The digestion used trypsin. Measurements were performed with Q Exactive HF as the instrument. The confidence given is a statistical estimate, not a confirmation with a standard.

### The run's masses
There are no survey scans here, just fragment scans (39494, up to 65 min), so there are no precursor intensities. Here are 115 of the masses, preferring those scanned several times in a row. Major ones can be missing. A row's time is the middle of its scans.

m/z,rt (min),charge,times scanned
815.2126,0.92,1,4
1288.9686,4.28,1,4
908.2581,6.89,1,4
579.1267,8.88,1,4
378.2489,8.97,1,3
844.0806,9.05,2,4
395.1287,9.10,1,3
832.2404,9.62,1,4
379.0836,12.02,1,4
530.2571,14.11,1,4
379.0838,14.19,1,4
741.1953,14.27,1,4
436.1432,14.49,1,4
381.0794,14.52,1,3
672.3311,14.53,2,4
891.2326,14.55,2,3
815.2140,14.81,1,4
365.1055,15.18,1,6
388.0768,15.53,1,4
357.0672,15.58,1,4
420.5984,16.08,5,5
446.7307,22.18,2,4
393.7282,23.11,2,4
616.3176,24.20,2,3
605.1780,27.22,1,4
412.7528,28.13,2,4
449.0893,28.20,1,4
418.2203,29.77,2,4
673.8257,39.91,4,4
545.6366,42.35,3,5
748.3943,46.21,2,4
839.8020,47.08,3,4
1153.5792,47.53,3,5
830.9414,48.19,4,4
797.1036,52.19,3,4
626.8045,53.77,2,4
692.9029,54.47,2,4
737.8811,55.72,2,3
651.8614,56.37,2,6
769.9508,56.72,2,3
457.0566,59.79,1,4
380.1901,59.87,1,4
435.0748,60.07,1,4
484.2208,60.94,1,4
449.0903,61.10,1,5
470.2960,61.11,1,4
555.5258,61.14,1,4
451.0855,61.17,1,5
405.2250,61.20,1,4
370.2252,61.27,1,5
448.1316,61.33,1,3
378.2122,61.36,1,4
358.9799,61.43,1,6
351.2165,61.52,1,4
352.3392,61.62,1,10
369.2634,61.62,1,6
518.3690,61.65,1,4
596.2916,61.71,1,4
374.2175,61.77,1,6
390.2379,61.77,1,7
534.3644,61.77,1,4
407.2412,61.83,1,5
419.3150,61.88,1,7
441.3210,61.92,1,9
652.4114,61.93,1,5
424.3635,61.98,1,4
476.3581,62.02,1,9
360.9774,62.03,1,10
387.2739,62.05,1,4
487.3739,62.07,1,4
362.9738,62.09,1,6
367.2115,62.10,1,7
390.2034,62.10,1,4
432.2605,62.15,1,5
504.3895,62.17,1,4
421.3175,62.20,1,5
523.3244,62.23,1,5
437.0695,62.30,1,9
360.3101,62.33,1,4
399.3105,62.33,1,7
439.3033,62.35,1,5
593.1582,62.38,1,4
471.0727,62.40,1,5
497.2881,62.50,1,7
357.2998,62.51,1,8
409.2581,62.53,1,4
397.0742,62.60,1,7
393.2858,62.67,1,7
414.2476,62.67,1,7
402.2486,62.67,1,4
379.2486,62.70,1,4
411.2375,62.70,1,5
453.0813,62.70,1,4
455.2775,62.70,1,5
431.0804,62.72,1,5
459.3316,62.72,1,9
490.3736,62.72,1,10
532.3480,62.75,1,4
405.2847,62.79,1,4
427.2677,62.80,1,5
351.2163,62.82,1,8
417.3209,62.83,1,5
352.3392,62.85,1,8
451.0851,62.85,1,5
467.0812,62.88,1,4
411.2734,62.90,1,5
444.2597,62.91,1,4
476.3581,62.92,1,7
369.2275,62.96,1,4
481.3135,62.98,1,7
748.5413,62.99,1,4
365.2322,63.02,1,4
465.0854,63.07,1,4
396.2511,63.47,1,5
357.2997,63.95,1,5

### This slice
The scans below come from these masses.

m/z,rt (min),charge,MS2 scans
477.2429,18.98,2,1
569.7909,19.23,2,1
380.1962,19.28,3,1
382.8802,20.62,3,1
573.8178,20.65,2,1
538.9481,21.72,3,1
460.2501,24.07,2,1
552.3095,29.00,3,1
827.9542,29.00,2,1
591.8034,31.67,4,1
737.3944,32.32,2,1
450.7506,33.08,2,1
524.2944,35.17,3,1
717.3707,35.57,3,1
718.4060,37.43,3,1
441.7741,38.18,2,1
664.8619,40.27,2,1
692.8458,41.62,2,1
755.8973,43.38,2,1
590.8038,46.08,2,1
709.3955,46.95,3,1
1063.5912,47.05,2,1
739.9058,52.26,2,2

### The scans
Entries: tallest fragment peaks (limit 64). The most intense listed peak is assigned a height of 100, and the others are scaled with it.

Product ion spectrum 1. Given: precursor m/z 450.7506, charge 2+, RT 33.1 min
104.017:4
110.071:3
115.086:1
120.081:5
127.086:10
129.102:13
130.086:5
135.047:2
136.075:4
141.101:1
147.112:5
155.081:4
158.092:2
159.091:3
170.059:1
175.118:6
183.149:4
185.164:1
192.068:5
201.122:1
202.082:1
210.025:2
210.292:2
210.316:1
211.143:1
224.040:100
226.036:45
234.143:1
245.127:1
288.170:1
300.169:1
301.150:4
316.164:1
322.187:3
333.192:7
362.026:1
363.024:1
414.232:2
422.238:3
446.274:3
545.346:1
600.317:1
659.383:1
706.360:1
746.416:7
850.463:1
Ions assigned: a(2) = 127.086; y(1)-18 = 129.102; y(1)-17 = 130.086; y(1) = 147.112; b(2) = 155.081; imm. W = 159.091; y(2)-17 = 316.164; y(2) = 333.192; y(7)^2 = 422.238; y(3) = 446.274; y(4) = 545.346; y(5) = 659.383; y(6) = 746.416
Call: GPSNVLWK - secure, 99%

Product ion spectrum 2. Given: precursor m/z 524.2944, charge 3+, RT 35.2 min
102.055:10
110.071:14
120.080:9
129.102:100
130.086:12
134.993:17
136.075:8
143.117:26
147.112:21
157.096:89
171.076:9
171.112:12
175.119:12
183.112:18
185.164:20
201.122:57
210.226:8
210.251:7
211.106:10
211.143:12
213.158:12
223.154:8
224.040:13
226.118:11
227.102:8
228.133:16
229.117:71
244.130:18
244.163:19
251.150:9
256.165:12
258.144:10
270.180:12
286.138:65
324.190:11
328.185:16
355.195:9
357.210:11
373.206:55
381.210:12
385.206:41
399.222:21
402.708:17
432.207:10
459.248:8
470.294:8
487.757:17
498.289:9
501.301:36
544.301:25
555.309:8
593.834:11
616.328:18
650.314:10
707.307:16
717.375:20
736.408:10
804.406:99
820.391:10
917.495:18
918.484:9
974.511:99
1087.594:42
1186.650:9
Ions assigned: imm. E = 102.055; a(2) = 129.102; y(1)-17 = 130.086; int LG-28 = 143.117; y(1) = 147.112; b(2) = 157.096; int LG = 171.112; int IS-18 = 183.112; int VL-28 = 185.164; int IS = 201.122; int VE-18 = 211.106; int VL = 213.158; int PE = 227.102; int VE = 229.117; int DK = 244.130; b(3) = 256.165; y(2)-18 = 258.144; int VLG = 270.180; int GVE = 286.138; int VEV = 328.185; y(3)-18 = 355.195; a(4) = 357.210; y(3) = 373.206; b(4) = 385.206; int EVLG = 399.222; y(7)^2 = 402.708; int STDK = 432.207; y(8)^2 = 459.248; y(9)^2 = 487.757; y(4) = 501.301; y(10)^2 = 544.301; y(11)^2 = 593.834; y(5) = 616.328; y(6) = 717.375; y(7) = 804.406; y(8) = 917.495; y(9) = 974.511; y(10) = 1087.594
Call: VGVEVLGISTDKPEK - secure, 99%

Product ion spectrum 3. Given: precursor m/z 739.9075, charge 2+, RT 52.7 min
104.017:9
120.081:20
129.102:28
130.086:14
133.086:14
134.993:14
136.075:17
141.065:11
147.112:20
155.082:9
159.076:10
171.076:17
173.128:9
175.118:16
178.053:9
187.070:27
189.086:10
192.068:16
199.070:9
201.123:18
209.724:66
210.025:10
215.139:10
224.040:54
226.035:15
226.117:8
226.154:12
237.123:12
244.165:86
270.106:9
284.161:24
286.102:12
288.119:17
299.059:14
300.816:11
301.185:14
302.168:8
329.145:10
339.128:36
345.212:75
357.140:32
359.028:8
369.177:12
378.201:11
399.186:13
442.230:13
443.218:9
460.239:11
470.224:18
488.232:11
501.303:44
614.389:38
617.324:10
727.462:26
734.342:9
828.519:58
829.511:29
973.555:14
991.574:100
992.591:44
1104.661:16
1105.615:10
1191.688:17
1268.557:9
Ions assigned: y(1)-18 = 129.102; y(1)-17 = 130.086; imm. Y = 136.075; y(1) = 147.112; a(2) = 159.076; int TS-18 = 171.076; int SL-28 = 173.128; b(2) = 187.070; int TS = 189.086; int SL = 201.123; int TL = 215.139; y(2)-18 = 226.154; y(2) = 244.165; b(3)-18 = 270.106; int TSL-18 = 284.161; b(3) = 288.119; int TSL = 302.168; y(3) = 345.212; b(4)-18 = 357.140; int LYT = 378.201; a(5) = 460.239; b(5)-18 = 470.224; b(5) = 488.232; y(5) = 501.303; y(6) = 614.389; y(7) = 727.462; b(7)-18 = 734.342; y(8) = 828.519; y(9)-18 = 973.555; y(9) = 991.574; y(10) = 1104.661; y(11) = 1191.688
Call: ADTSLYTLLGVTPK - secure, 99%

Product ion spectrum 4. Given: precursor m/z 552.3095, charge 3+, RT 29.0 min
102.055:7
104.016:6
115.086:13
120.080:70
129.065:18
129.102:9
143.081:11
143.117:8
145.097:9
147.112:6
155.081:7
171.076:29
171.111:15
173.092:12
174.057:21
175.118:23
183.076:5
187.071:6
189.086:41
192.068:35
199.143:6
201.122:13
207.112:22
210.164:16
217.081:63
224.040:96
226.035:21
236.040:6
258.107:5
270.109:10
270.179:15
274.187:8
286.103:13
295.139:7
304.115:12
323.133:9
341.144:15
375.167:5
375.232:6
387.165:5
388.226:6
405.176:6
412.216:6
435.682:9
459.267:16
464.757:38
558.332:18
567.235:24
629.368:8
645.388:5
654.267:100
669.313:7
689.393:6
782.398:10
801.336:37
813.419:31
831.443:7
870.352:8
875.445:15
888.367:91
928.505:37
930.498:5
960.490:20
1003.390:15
Ions assigned: a(1) = 102.055; y(1)-18 = 129.102; y(1) = 147.112; a(2) = 173.092; b(2)-18 = 183.076; b(3)-18 = 270.109; b(4)-18 = 341.144; y(9)^2 = 464.757; y(6) = 645.388; y(8) = 831.443; y(9) = 928.505
Call: EASAVVAVPADKADALK - probable, 90%

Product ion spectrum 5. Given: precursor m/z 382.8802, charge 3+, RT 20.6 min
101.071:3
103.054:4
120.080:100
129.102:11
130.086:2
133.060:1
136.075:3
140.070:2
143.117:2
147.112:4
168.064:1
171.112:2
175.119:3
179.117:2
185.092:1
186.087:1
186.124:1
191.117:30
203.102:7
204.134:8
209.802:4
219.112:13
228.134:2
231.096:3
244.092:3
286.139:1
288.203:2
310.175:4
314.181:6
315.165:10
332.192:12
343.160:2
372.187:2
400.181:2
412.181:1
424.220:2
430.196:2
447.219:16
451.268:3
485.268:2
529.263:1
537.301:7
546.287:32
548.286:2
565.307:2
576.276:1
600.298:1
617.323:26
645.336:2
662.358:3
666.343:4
Ions assigned: imm. Q = 101.071; imm. Y = 136.075; y(1) = 175.119; y(2) = 288.203; y(3) = 451.268; b(4) = 485.268; y(4)-17 = 548.286; y(4) = 565.307; y(5)-17 = 645.336; y(5) = 662.358
Call: IKQDPNYLR - probable, 90%

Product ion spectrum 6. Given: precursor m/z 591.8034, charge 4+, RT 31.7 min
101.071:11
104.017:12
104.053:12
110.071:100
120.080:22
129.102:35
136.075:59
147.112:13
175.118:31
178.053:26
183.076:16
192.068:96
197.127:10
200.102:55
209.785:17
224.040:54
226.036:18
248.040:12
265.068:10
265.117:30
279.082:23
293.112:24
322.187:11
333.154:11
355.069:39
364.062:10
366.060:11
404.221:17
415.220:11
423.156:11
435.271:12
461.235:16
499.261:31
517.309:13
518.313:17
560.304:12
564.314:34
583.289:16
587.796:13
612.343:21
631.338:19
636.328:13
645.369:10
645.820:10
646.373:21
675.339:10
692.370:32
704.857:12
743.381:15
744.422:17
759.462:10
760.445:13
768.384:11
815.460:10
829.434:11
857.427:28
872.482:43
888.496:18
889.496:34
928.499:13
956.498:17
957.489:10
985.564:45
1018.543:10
Ions assigned: imm. Q = 101.071; imm. M = 104.053; imm. H = 110.071; b(2)-17^2 = 120.080; y(1) = 175.118; y(2) = 322.187; y(6)^2 = 415.220; y(3) = 435.271; b(4) = 499.261; y(4) = 564.314; b(5) = 612.343; y(10)^2 = 636.328; b(11)-18^2 = 645.820; y(5)-17 = 675.339; y(5) = 692.370; y(11)^2 = 704.857; b(6) = 743.381; b(13)^2 = 768.384; y(6) = 829.434; b(7) = 857.427; a(8) = 928.499; b(8) = 956.498
Call: VRQDIMNVHTNINHQEIFR - secure, 99%

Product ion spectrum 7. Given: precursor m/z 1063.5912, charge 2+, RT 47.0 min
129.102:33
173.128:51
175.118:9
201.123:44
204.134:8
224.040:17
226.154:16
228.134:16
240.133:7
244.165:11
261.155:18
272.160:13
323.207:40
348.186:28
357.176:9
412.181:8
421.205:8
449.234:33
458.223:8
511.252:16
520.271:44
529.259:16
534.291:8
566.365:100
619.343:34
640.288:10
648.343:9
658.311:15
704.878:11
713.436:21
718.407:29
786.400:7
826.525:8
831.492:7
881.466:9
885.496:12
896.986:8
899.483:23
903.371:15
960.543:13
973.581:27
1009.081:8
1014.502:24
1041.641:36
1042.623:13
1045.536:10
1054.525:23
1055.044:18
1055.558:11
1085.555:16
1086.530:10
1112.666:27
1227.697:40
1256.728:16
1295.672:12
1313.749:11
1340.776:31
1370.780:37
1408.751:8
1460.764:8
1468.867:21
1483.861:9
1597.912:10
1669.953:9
Ions assigned: y(1)-18 = 129.102; y(2) = 204.134; b(3) = 228.134; y(3) = 261.155; int VAT = 272.160; y(4) = 348.186; b(4) = 357.176; y(5) = 449.234; b(5) = 458.223; b(6)-18 = 511.252; y(6) = 520.271; b(6) = 529.259; y(7) = 619.343; b(7)-18 = 640.288; b(13)^2 = 648.343; b(7) = 658.311; b(14)^2 = 704.878; y(8) = 718.407; b(8) = 786.400; y(9) = 831.492; b(9)-18 = 881.466; y(18)^2 = 885.496; b(9) = 899.483; b(10) = 1014.502; y(11) = 1041.641; b(11) = 1085.555; y(12) = 1112.666; y(13) = 1227.697; b(13) = 1295.672; y(14) = 1340.776; b(14) = 1408.751; y(15) = 1468.867; y(16) = 1597.912
Call: GAVETAEKLDAPLIVVATSGGK - secure, 99%

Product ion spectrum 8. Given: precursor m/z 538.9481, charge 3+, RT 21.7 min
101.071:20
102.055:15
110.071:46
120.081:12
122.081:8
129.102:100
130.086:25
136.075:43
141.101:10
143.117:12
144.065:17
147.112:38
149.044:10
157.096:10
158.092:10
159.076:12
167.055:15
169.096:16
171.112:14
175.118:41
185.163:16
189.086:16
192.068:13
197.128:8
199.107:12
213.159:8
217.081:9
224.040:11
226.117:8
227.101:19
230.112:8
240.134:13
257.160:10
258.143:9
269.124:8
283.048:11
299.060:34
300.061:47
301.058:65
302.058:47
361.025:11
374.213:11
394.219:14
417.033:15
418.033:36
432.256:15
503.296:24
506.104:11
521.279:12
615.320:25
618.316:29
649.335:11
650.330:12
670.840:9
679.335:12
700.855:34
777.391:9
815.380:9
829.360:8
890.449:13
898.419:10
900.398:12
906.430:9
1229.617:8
Ions assigned: imm. Q = 101.071; imm. E = 102.055; a(2) = 129.102; y(1)-17 = 130.086; y(1) = 147.112; b(2) = 157.096; b(3)-18 = 240.134; b(3) = 258.143; y(11)^2 = 615.320; y(12)-17^2 = 670.840; y(8) = 890.449
Call: VGTQPEINDADKTVK - probable, 85%
Looks chimeric with: DTTERPEAVDAGTVR, 3+, precursor 539.60. Ions: y(1) = 175.118; b(2) = 217.081; y(4) = 432.256; y(6) = 618.316; b(7) = 829.360; b(8) = 900.398

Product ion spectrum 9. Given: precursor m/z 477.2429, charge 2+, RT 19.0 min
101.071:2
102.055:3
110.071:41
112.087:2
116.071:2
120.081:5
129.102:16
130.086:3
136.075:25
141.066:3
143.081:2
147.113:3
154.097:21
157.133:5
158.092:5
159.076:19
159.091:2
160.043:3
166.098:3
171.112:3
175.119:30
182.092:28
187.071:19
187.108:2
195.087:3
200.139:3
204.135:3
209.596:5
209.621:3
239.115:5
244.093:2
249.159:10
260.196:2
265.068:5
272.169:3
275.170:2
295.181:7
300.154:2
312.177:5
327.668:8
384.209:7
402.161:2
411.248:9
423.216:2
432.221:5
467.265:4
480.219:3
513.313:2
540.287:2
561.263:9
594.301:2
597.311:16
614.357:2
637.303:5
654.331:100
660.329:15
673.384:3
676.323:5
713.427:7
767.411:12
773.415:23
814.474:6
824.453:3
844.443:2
Ions assigned: imm. E = 102.055; imm. H = 110.071; imm. R-17 = 112.087; y(1)-17 = 158.092; a(2) = 159.076; int IG = 171.112; y(1) = 175.119; b(2) = 187.071; int GGE = 244.093; b(3) = 300.154; y(2) = 312.177; y(6)^2 = 327.668; y(7)^2 = 384.209; y(3) = 411.248; y(4) = 540.287; y(5) = 597.311; y(6)-17 = 637.303; y(6) = 654.331; y(7) = 767.411
Call: DAIGGEVHR - secure, 99%

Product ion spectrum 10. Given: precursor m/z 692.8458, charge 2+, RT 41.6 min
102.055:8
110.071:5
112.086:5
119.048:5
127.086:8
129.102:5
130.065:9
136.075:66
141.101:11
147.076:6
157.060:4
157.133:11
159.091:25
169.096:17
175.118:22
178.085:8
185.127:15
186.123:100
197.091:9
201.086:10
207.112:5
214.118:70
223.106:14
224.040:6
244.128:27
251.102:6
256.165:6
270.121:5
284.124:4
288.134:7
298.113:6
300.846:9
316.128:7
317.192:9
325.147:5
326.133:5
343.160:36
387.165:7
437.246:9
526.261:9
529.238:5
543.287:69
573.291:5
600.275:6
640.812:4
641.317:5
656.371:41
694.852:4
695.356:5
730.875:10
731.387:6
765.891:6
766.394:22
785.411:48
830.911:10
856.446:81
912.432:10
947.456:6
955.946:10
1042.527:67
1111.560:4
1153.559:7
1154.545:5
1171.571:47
Ions assigned: imm. E = 102.055; imm. R-17 = 112.086; imm. W = 159.091; y(1) = 175.118; a(2) = 186.123; b(2)-17 = 197.091; int AE = 201.086; b(2) = 214.118; int EW-28 = 288.134; int EW = 316.128; y(3) = 317.192; b(3)-18 = 325.147; b(3)-17 = 326.133; b(3) = 343.160; int EWA = 387.165; y(5)-17 = 526.261; b(4) = 529.238; y(5) = 543.287; b(5) = 600.275; y(6) = 656.371; y(7) = 785.411; y(8) = 856.446; y(9) = 1042.527; y(10)-18 = 1153.559; y(10)-17 = 1154.545; y(10) = 1171.571
Call: NVEWAELPEAAR - secure, 99%

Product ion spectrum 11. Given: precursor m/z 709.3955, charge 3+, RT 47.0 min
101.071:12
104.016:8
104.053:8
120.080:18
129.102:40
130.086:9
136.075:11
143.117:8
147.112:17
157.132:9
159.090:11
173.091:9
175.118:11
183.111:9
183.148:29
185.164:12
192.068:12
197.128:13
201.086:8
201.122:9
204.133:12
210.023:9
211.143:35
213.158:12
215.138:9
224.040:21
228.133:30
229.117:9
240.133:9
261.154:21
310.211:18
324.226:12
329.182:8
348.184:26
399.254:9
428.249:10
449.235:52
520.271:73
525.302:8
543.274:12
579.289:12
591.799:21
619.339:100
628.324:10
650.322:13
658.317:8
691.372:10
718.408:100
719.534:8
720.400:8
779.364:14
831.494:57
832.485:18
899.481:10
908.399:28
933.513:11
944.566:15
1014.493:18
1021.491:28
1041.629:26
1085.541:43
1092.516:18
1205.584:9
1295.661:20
The same neutral mass as scan 7, in a different charge state and at about the same time. Shared peaks include scan 7's y(3), y(4), y(5), y(6), y(7), y(8), y(9) and y(11).
Ions assigned: a(2) = 101.071; y(1)-18 = 129.102; y(1)-17 = 130.086; y(1) = 147.112; int TA = 173.091; int PL-28 = 183.148; int IV-28 = 185.164; int AE = 201.086; int VE-28 = 201.122; y(2) = 204.133; int PL = 211.143; int IV = 213.158; b(3) = 228.133; int VE = 229.117; y(3) = 261.154; int PLI = 324.226; int AEK = 329.182; y(4) = 348.184; int KLDA = 428.249; y(5) = 449.235; y(6) = 520.271; b(11)^2 = 543.274; b(12)^2 = 591.799; y(7) = 619.339; y(8) = 718.408; y(9) = 831.494; b(9) = 899.481; b(19)^2 = 933.513; y(10) = 944.566; b(10) = 1014.493; y(11) = 1041.629; b(11) = 1085.541; b(13) = 1295.661
Call: GAVETAEKLDAPLIVVATSGGK - secure, 99%

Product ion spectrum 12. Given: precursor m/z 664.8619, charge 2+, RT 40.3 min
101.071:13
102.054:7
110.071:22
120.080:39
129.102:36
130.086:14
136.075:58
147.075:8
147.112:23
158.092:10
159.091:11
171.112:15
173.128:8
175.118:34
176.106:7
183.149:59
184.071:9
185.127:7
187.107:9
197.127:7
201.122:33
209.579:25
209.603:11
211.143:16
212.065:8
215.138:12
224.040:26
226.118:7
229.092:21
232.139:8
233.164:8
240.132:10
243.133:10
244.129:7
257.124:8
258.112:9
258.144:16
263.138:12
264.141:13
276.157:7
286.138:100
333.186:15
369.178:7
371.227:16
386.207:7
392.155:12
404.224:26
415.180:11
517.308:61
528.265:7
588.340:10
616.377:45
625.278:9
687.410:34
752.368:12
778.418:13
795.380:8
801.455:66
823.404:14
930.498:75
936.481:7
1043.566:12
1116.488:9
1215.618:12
Ions assigned: imm. E = 102.054; y(1)-17 = 158.092; b(2) = 171.112; y(1) = 175.118; int LA = 185.127; int IE-28 = 215.138; y(2) = 232.139; int IE = 243.133; a(3) = 258.144; b(3) = 286.138; y(3) = 333.186; y(4) = 404.224; int GDIE = 415.180; y(5) = 517.308; b(5) = 528.265; y(6) = 616.377; b(6)-17 = 625.278; y(7) = 687.410; b(8)-17 = 795.380; y(8) = 801.455; y(9) = 930.498; y(12) = 1215.618
Call: LGDIENAVLATGR - secure, 99%

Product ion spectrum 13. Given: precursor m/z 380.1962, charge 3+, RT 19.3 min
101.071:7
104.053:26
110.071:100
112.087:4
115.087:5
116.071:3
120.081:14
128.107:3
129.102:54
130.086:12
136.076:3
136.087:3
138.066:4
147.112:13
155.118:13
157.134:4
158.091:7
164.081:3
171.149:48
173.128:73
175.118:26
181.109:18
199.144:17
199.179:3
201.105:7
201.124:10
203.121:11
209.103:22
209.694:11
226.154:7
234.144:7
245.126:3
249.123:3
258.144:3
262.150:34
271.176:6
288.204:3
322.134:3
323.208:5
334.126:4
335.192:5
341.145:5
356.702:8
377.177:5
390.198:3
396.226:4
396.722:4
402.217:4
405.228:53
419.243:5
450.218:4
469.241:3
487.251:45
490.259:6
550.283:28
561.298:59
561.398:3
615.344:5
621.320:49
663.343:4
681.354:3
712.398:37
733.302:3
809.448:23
Ions assigned: imm. F = 120.081; y(1)-18 = 129.102; y(1)-17 = 130.086; y(1) = 147.112; y(2) = 234.144; y(3) = 335.192; y(4) = 450.218; y(7)-17 = 733.302
Call: IKFEGNDTSK - probable, 90%
Looks chimeric with: VVMPPKPNEK, 3+, precursor 380.21. Ions: b(2) = 199.144; y(3) = 390.198; y(4) = 487.251; y(5) = 615.344; y(6) = 712.398; y(7) = 809.448

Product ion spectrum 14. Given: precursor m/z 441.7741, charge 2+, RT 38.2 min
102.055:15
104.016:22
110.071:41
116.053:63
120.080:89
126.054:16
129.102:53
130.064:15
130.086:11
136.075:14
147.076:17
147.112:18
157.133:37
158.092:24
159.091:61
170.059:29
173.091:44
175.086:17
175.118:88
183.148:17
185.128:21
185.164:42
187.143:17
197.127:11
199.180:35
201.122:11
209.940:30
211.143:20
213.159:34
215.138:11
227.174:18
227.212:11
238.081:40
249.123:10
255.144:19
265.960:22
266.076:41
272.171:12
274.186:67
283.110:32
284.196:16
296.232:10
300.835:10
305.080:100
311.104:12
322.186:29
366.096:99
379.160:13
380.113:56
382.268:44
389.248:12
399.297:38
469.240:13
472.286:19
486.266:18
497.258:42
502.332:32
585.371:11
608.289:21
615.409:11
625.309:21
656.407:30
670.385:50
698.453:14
Ions assigned: y(1)-17 = 158.092; y(1) = 175.118; a(2) = 185.164; b(2) = 213.159; y(2) = 274.186; b(3) = 284.196; y(4)-17 = 469.240; y(4) = 486.266; y(6) = 670.385
Call: VLALPDVR - probable, 95%

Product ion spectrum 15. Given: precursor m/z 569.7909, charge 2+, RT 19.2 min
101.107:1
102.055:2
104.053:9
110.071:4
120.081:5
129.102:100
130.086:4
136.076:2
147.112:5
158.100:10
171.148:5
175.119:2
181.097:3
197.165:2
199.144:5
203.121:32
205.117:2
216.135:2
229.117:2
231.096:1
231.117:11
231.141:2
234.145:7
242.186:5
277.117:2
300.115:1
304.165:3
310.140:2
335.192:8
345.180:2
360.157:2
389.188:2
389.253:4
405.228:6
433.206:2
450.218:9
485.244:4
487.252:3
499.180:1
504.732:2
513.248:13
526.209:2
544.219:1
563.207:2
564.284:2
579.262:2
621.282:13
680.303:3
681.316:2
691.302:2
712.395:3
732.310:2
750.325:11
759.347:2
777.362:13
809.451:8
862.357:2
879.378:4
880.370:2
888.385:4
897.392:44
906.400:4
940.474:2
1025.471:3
The same neutral mass as scan 13, in a different charge state and at about the same time. The peaks in common include that scan's y(1), y(2), y(3) and y(4).
Ions assigned: imm. K = 101.107; imm. E = 102.055; imm. F = 120.081; y(1)-18 = 129.102; y(1)-17 = 130.086; y(1) = 147.112; y(2)-18 = 216.135; y(2) = 234.145; b(2) = 242.186; y(3) = 335.192; b(6)^2 = 345.180; b(3) = 389.253; y(4) = 450.218; y(9)-17^2 = 504.732; y(9)^2 = 513.248; y(6) = 621.282; y(7)-18 = 732.310; y(7) = 750.325; y(8)-18 = 879.378; y(8)-17 = 880.370; y(8) = 897.392
Call: IKFEGNDTSK - secure, 99%

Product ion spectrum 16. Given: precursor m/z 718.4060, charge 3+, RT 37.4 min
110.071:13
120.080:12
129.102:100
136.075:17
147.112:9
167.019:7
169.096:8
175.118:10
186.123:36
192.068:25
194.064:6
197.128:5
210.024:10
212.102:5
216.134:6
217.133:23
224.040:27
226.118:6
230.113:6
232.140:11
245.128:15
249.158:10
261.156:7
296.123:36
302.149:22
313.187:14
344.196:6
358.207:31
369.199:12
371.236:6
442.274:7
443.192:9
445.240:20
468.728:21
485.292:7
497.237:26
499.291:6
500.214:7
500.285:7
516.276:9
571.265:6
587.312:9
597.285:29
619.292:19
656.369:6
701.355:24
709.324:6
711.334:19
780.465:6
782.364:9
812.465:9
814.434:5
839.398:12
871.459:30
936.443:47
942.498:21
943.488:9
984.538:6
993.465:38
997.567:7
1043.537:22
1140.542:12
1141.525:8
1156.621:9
Ions assigned: imm. F = 120.080; y(1)-18 = 129.102; y(1) = 147.112; b(2)-17 = 169.096; b(2) = 186.123; int TAG-18 = 212.102; int TAG = 230.113; y(2) = 261.156; int KPS = 313.187; int PFV = 344.196; y(3) = 358.207; y(4) = 445.240; b(10)^2 = 499.291; int PFVGV = 500.285; y(5) = 516.276; y(6) = 587.312; int PSKPFV = 656.369; y(7) = 701.355; y(8) = 814.434; y(9) = 871.459; y(10) = 942.498; y(20)^2 = 984.538; b(10) = 997.567; y(11) = 1043.537; y(12) = 1156.621
Call: GKPSKPFVGVLTAGINAASPNK - secure, 99%

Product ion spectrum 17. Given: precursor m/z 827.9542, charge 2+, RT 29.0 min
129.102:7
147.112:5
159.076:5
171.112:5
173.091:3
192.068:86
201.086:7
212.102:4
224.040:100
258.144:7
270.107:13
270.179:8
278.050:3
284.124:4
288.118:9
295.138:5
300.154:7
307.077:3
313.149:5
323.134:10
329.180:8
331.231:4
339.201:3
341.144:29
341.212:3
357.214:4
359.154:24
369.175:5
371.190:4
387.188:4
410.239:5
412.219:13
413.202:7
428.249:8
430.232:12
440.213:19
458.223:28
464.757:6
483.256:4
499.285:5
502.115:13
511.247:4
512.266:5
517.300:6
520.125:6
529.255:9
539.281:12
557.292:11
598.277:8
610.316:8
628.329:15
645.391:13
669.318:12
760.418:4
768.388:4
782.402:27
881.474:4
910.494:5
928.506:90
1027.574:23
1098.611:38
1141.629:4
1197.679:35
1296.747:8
Same neutral mass as scan 4, in a different charge state and at about the same time. Shared peaks include scan 4's y(1), y(6), y(9) and y(9)^2.
Ions assigned: y(1)-18 = 129.102; y(1) = 147.112; int AS = 159.076; int AV = 171.112; a(2) = 173.091; b(2) = 201.086; int SAV = 258.144; b(3)-18 = 270.107; int AVV = 270.179; int PAD = 284.124; b(3) = 288.118; int DAL = 300.154; int ASAV = 329.180; y(3) = 331.231; int AVPA = 339.201; b(4)-18 = 341.144; int SAVV = 357.214; b(4) = 359.154; int ADAL = 371.190; int PADK = 412.219; y(4)-18 = 428.249; b(5)-18 = 440.213; b(5) = 458.223; y(9)^2 = 464.757; int PADKA = 483.256; y(5)-18 = 499.285; y(5) = 517.300; b(6)-18 = 539.281; b(6) = 557.292; int PADKAD = 598.277; b(7)-18 = 610.316; b(7) = 628.329; y(6) = 645.391; y(7) = 760.418; y(9)-18 = 910.494; y(9) = 928.506; y(10) = 1027.574; y(11) = 1098.611; y(12) = 1197.679; y(13) = 1296.747
Call: EASAVVAVPADKADALK - secure, 99%

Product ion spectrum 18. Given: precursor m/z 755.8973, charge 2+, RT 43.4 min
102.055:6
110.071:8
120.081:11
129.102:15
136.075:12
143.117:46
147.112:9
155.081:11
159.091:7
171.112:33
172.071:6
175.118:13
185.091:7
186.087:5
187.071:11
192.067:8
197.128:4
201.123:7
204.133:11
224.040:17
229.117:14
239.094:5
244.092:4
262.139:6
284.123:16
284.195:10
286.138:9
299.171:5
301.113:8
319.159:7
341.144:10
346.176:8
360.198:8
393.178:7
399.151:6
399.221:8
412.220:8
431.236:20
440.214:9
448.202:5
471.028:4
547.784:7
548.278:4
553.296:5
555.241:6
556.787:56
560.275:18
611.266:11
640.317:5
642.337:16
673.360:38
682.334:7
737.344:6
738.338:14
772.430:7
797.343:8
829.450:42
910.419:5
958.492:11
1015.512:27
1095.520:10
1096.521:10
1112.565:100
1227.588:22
Ions assigned: imm. E = 102.055; a(2) = 143.117; int PG = 155.081; b(2) = 171.112; y(1) = 175.118; int AN = 186.087; int GE = 187.071; int ID-28 = 201.123; int ID = 229.117; int GEG = 244.092; int PGE = 284.123; b(3) = 284.195; int EGV = 286.138; int PGEG = 341.144; y(3) = 360.198; int DPGE = 399.151; b(4) = 399.221; y(4) = 431.236; int PGEGV = 440.214; y(11)-18^2 = 547.784; y(11)-17^2 = 548.278; b(6) = 553.296; y(11)^2 = 556.787; y(5) = 560.275; y(6) = 673.360; b(7) = 682.334; y(7) = 772.430; y(8) = 829.450; y(9) = 958.492; y(10) = 1015.512; y(11) = 1112.565; y(12) = 1227.588
Call: GLIDPGEGVLEAANR - secure, 99%
Looks chimeric with: GGGELGQLWYEDGK, 2+, precursor 754.86. Ions: y(1) = 147.112; b(3) = 172.071; y(2) = 204.133; b(4) = 301.113; y(3) = 319.159; y(4) = 448.202; y(5) = 611.266; y(6) = 797.343

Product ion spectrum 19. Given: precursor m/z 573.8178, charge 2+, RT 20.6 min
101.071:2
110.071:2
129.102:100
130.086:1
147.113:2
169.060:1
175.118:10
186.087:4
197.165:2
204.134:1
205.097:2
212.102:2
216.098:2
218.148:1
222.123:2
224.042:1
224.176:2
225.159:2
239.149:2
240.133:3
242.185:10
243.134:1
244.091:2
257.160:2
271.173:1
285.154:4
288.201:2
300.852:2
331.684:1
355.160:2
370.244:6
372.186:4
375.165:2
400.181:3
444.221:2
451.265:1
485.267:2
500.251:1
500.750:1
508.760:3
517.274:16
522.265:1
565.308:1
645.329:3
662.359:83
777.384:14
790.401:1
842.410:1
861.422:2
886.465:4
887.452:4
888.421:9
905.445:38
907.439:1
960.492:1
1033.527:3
The same neutral mass as scan 5, at another charge and at about the same time. The peaks in common include that scan's b(4), y(1), y(2), y(3), y(4) and y(5).
Ions assigned: imm. Q = 101.071; y(1) = 175.118; int PN = 212.102; int QD-28 = 216.098; b(2)-18 = 224.176; b(2)-17 = 225.159; b(2) = 242.185; int QD = 244.091; int KQ = 257.160; y(2)-17 = 271.173; y(2) = 288.201; y(5)^2 = 331.684; b(3) = 370.244; int KQD = 372.186; int PNY = 375.165; y(7)-18^2 = 444.221; y(3) = 451.265; b(4) = 485.267; y(8)-17^2 = 508.760; y(8)^2 = 517.274; y(4) = 565.308; y(5)-17 = 645.329; y(5) = 662.359; y(6) = 777.384; b(7)-17 = 842.410; y(7)-17 = 888.421; y(7) = 905.445; y(8) = 1033.527
Call: IKQDPNYLR - secure, 99%

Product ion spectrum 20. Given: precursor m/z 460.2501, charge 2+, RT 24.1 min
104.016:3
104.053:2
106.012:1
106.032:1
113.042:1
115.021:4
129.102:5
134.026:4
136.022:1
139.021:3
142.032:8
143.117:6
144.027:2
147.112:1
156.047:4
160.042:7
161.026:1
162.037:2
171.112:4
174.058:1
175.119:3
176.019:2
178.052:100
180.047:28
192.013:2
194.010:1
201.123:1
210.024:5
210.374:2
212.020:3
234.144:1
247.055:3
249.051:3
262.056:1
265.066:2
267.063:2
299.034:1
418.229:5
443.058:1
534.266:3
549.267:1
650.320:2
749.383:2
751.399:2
Ions assigned: imm. M = 104.053; y(1)-18 = 129.102; a(2) = 143.117; y(1) = 147.112; b(2) = 171.112; y(2) = 234.144; y(4) = 418.229; y(5) = 549.267; y(6) = 650.320; y(7) = 749.383
Call: VAVTMPSSK - probable, 90%

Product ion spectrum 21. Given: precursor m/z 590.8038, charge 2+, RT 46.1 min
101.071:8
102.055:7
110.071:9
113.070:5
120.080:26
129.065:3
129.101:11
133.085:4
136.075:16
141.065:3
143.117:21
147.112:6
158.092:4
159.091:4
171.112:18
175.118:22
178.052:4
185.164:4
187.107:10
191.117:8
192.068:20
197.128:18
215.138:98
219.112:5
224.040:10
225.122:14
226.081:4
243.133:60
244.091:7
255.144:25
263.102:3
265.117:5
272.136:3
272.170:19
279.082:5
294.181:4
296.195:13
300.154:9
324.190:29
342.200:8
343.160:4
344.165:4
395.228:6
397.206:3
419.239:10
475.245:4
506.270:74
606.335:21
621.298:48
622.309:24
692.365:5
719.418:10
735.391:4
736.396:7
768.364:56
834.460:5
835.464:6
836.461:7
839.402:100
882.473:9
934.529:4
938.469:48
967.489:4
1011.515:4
Ions assigned: a(1) = 102.055; imm. F = 120.080; int VA-28 = 143.117; y(1)-17 = 158.092; int VA = 171.112; y(1) = 175.118; int AF-28 = 191.117; a(2) = 215.138; int AF = 219.112; b(2)-18 = 225.122; b(2) = 243.133; y(2)-17 = 255.144; int FD = 263.102; y(2) = 272.170; b(3)-18 = 324.190; b(3) = 342.200; b(4)-18 = 395.228; y(3) = 419.239; y(4) = 506.270; y(5) = 621.298; y(6) = 768.364; y(7) = 839.402; y(8) = 938.469
Call: ELVAFDSFPR - secure, 99%

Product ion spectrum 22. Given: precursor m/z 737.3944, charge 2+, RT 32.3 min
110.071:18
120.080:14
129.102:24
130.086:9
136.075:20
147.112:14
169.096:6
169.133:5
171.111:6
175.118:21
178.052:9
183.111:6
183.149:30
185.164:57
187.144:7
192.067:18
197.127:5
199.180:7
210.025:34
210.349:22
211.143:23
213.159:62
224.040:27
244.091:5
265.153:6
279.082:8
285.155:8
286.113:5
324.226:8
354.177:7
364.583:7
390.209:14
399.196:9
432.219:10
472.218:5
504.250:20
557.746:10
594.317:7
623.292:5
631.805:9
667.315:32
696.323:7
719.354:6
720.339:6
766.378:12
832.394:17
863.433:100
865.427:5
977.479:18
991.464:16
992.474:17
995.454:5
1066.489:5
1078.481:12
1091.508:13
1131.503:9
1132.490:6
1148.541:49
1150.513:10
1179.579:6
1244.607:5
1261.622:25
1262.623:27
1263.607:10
Ions assigned: imm. Y = 136.075; int PV-28 = 169.133; int IG = 171.111; y(1) = 175.118; a(2) = 185.164; int PV = 197.127; b(2) = 213.159; int IGN = 285.155; int GNN = 286.113; y(4) = 390.209; int IGNN = 399.196; y(8)^2 = 432.219; y(5) = 504.250; b(6)-17 = 594.317; y(6) = 667.315; y(7) = 766.378; y(8) = 863.433; y(9) = 977.479; y(10) = 1091.508; y(11)-17 = 1131.503; y(11) = 1148.541; y(12)-17 = 1244.607; y(12) = 1261.622; y(12) 13C = 1262.623
Call: IVIGNNPVYNGSAR - secure, 99%

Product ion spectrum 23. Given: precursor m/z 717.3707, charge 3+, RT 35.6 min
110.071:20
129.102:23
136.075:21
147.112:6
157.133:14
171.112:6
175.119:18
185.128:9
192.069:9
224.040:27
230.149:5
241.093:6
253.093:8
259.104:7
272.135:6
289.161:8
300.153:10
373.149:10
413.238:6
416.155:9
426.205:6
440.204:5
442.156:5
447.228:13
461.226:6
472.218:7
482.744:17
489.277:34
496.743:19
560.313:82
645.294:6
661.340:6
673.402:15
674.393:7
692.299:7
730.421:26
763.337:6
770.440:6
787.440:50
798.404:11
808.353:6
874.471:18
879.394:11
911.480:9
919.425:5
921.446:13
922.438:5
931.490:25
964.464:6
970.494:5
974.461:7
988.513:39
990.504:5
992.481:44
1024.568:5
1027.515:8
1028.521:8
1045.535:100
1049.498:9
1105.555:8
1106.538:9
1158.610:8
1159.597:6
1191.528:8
Ions assigned: imm. H = 110.071; imm. Y = 136.075; int LA-28 = 157.133; int IG = 171.112; y(1) = 175.119; int LA = 185.128; b(2) = 230.149; int GGGS = 259.104; y(2)-17 = 272.135; y(2) = 289.161; int HYD = 416.155; int YDY = 442.156; b(7)^2 = 461.226; y(4) = 489.277; b(8)^2 = 496.743; y(5) = 560.313; b(5) = 645.294; y(6) = 673.402; y(7) = 730.421; y(8) = 787.440; b(6) = 808.353; y(9) = 874.471; b(7) = 921.446; y(10) = 931.490; y(11)-18 = 970.494; b(8)-18 = 974.461; y(11) = 988.513; b(8) = 992.481; y(12)-18 = 1027.515; y(12)-18 13C = 1028.521; y(12) = 1045.535; b(9) = 1105.555; y(13) = 1158.610
Call: TKHYDYLAIGGGSGGIASINR - secure, 98%

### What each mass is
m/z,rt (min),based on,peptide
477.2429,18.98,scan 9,DAIGGEVHR
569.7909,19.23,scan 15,IKFEGNDTSK
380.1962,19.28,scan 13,IKFEGNDTSK
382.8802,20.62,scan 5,IKQDPNYLR
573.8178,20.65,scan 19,IKQDPNYLR
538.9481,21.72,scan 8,VGTQPEINDADKTVK
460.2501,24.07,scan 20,VAVTMPSSK
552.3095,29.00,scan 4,EASAVVAVPADKADALK
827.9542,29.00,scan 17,EASAVVAVPADKADALK
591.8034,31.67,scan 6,VRQDIMNVHTNINHQEIFR
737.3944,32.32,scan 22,IVIGNNPVYNGSAR
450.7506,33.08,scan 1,GPSNVLWK
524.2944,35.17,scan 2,VGVEVLGISTDKPEK
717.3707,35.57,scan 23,TKHYDYLAIGGGSGGIASINR
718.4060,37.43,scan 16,GKPSKPFVGVLTAGINAASPNK
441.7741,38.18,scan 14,VLALPDVR
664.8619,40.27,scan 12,LGDIENAVLATGR
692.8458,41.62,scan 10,NVEWAELPEAAR
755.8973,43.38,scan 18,GLIDPGEGVLEAANR
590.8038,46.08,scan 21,ELVAFDSFPR
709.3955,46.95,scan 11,GAVETAEKLDAPLIVVATSGGK
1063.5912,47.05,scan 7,GAVETAEKLDAPLIVVATSGGK
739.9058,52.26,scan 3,ADTSLYTLLGVTPK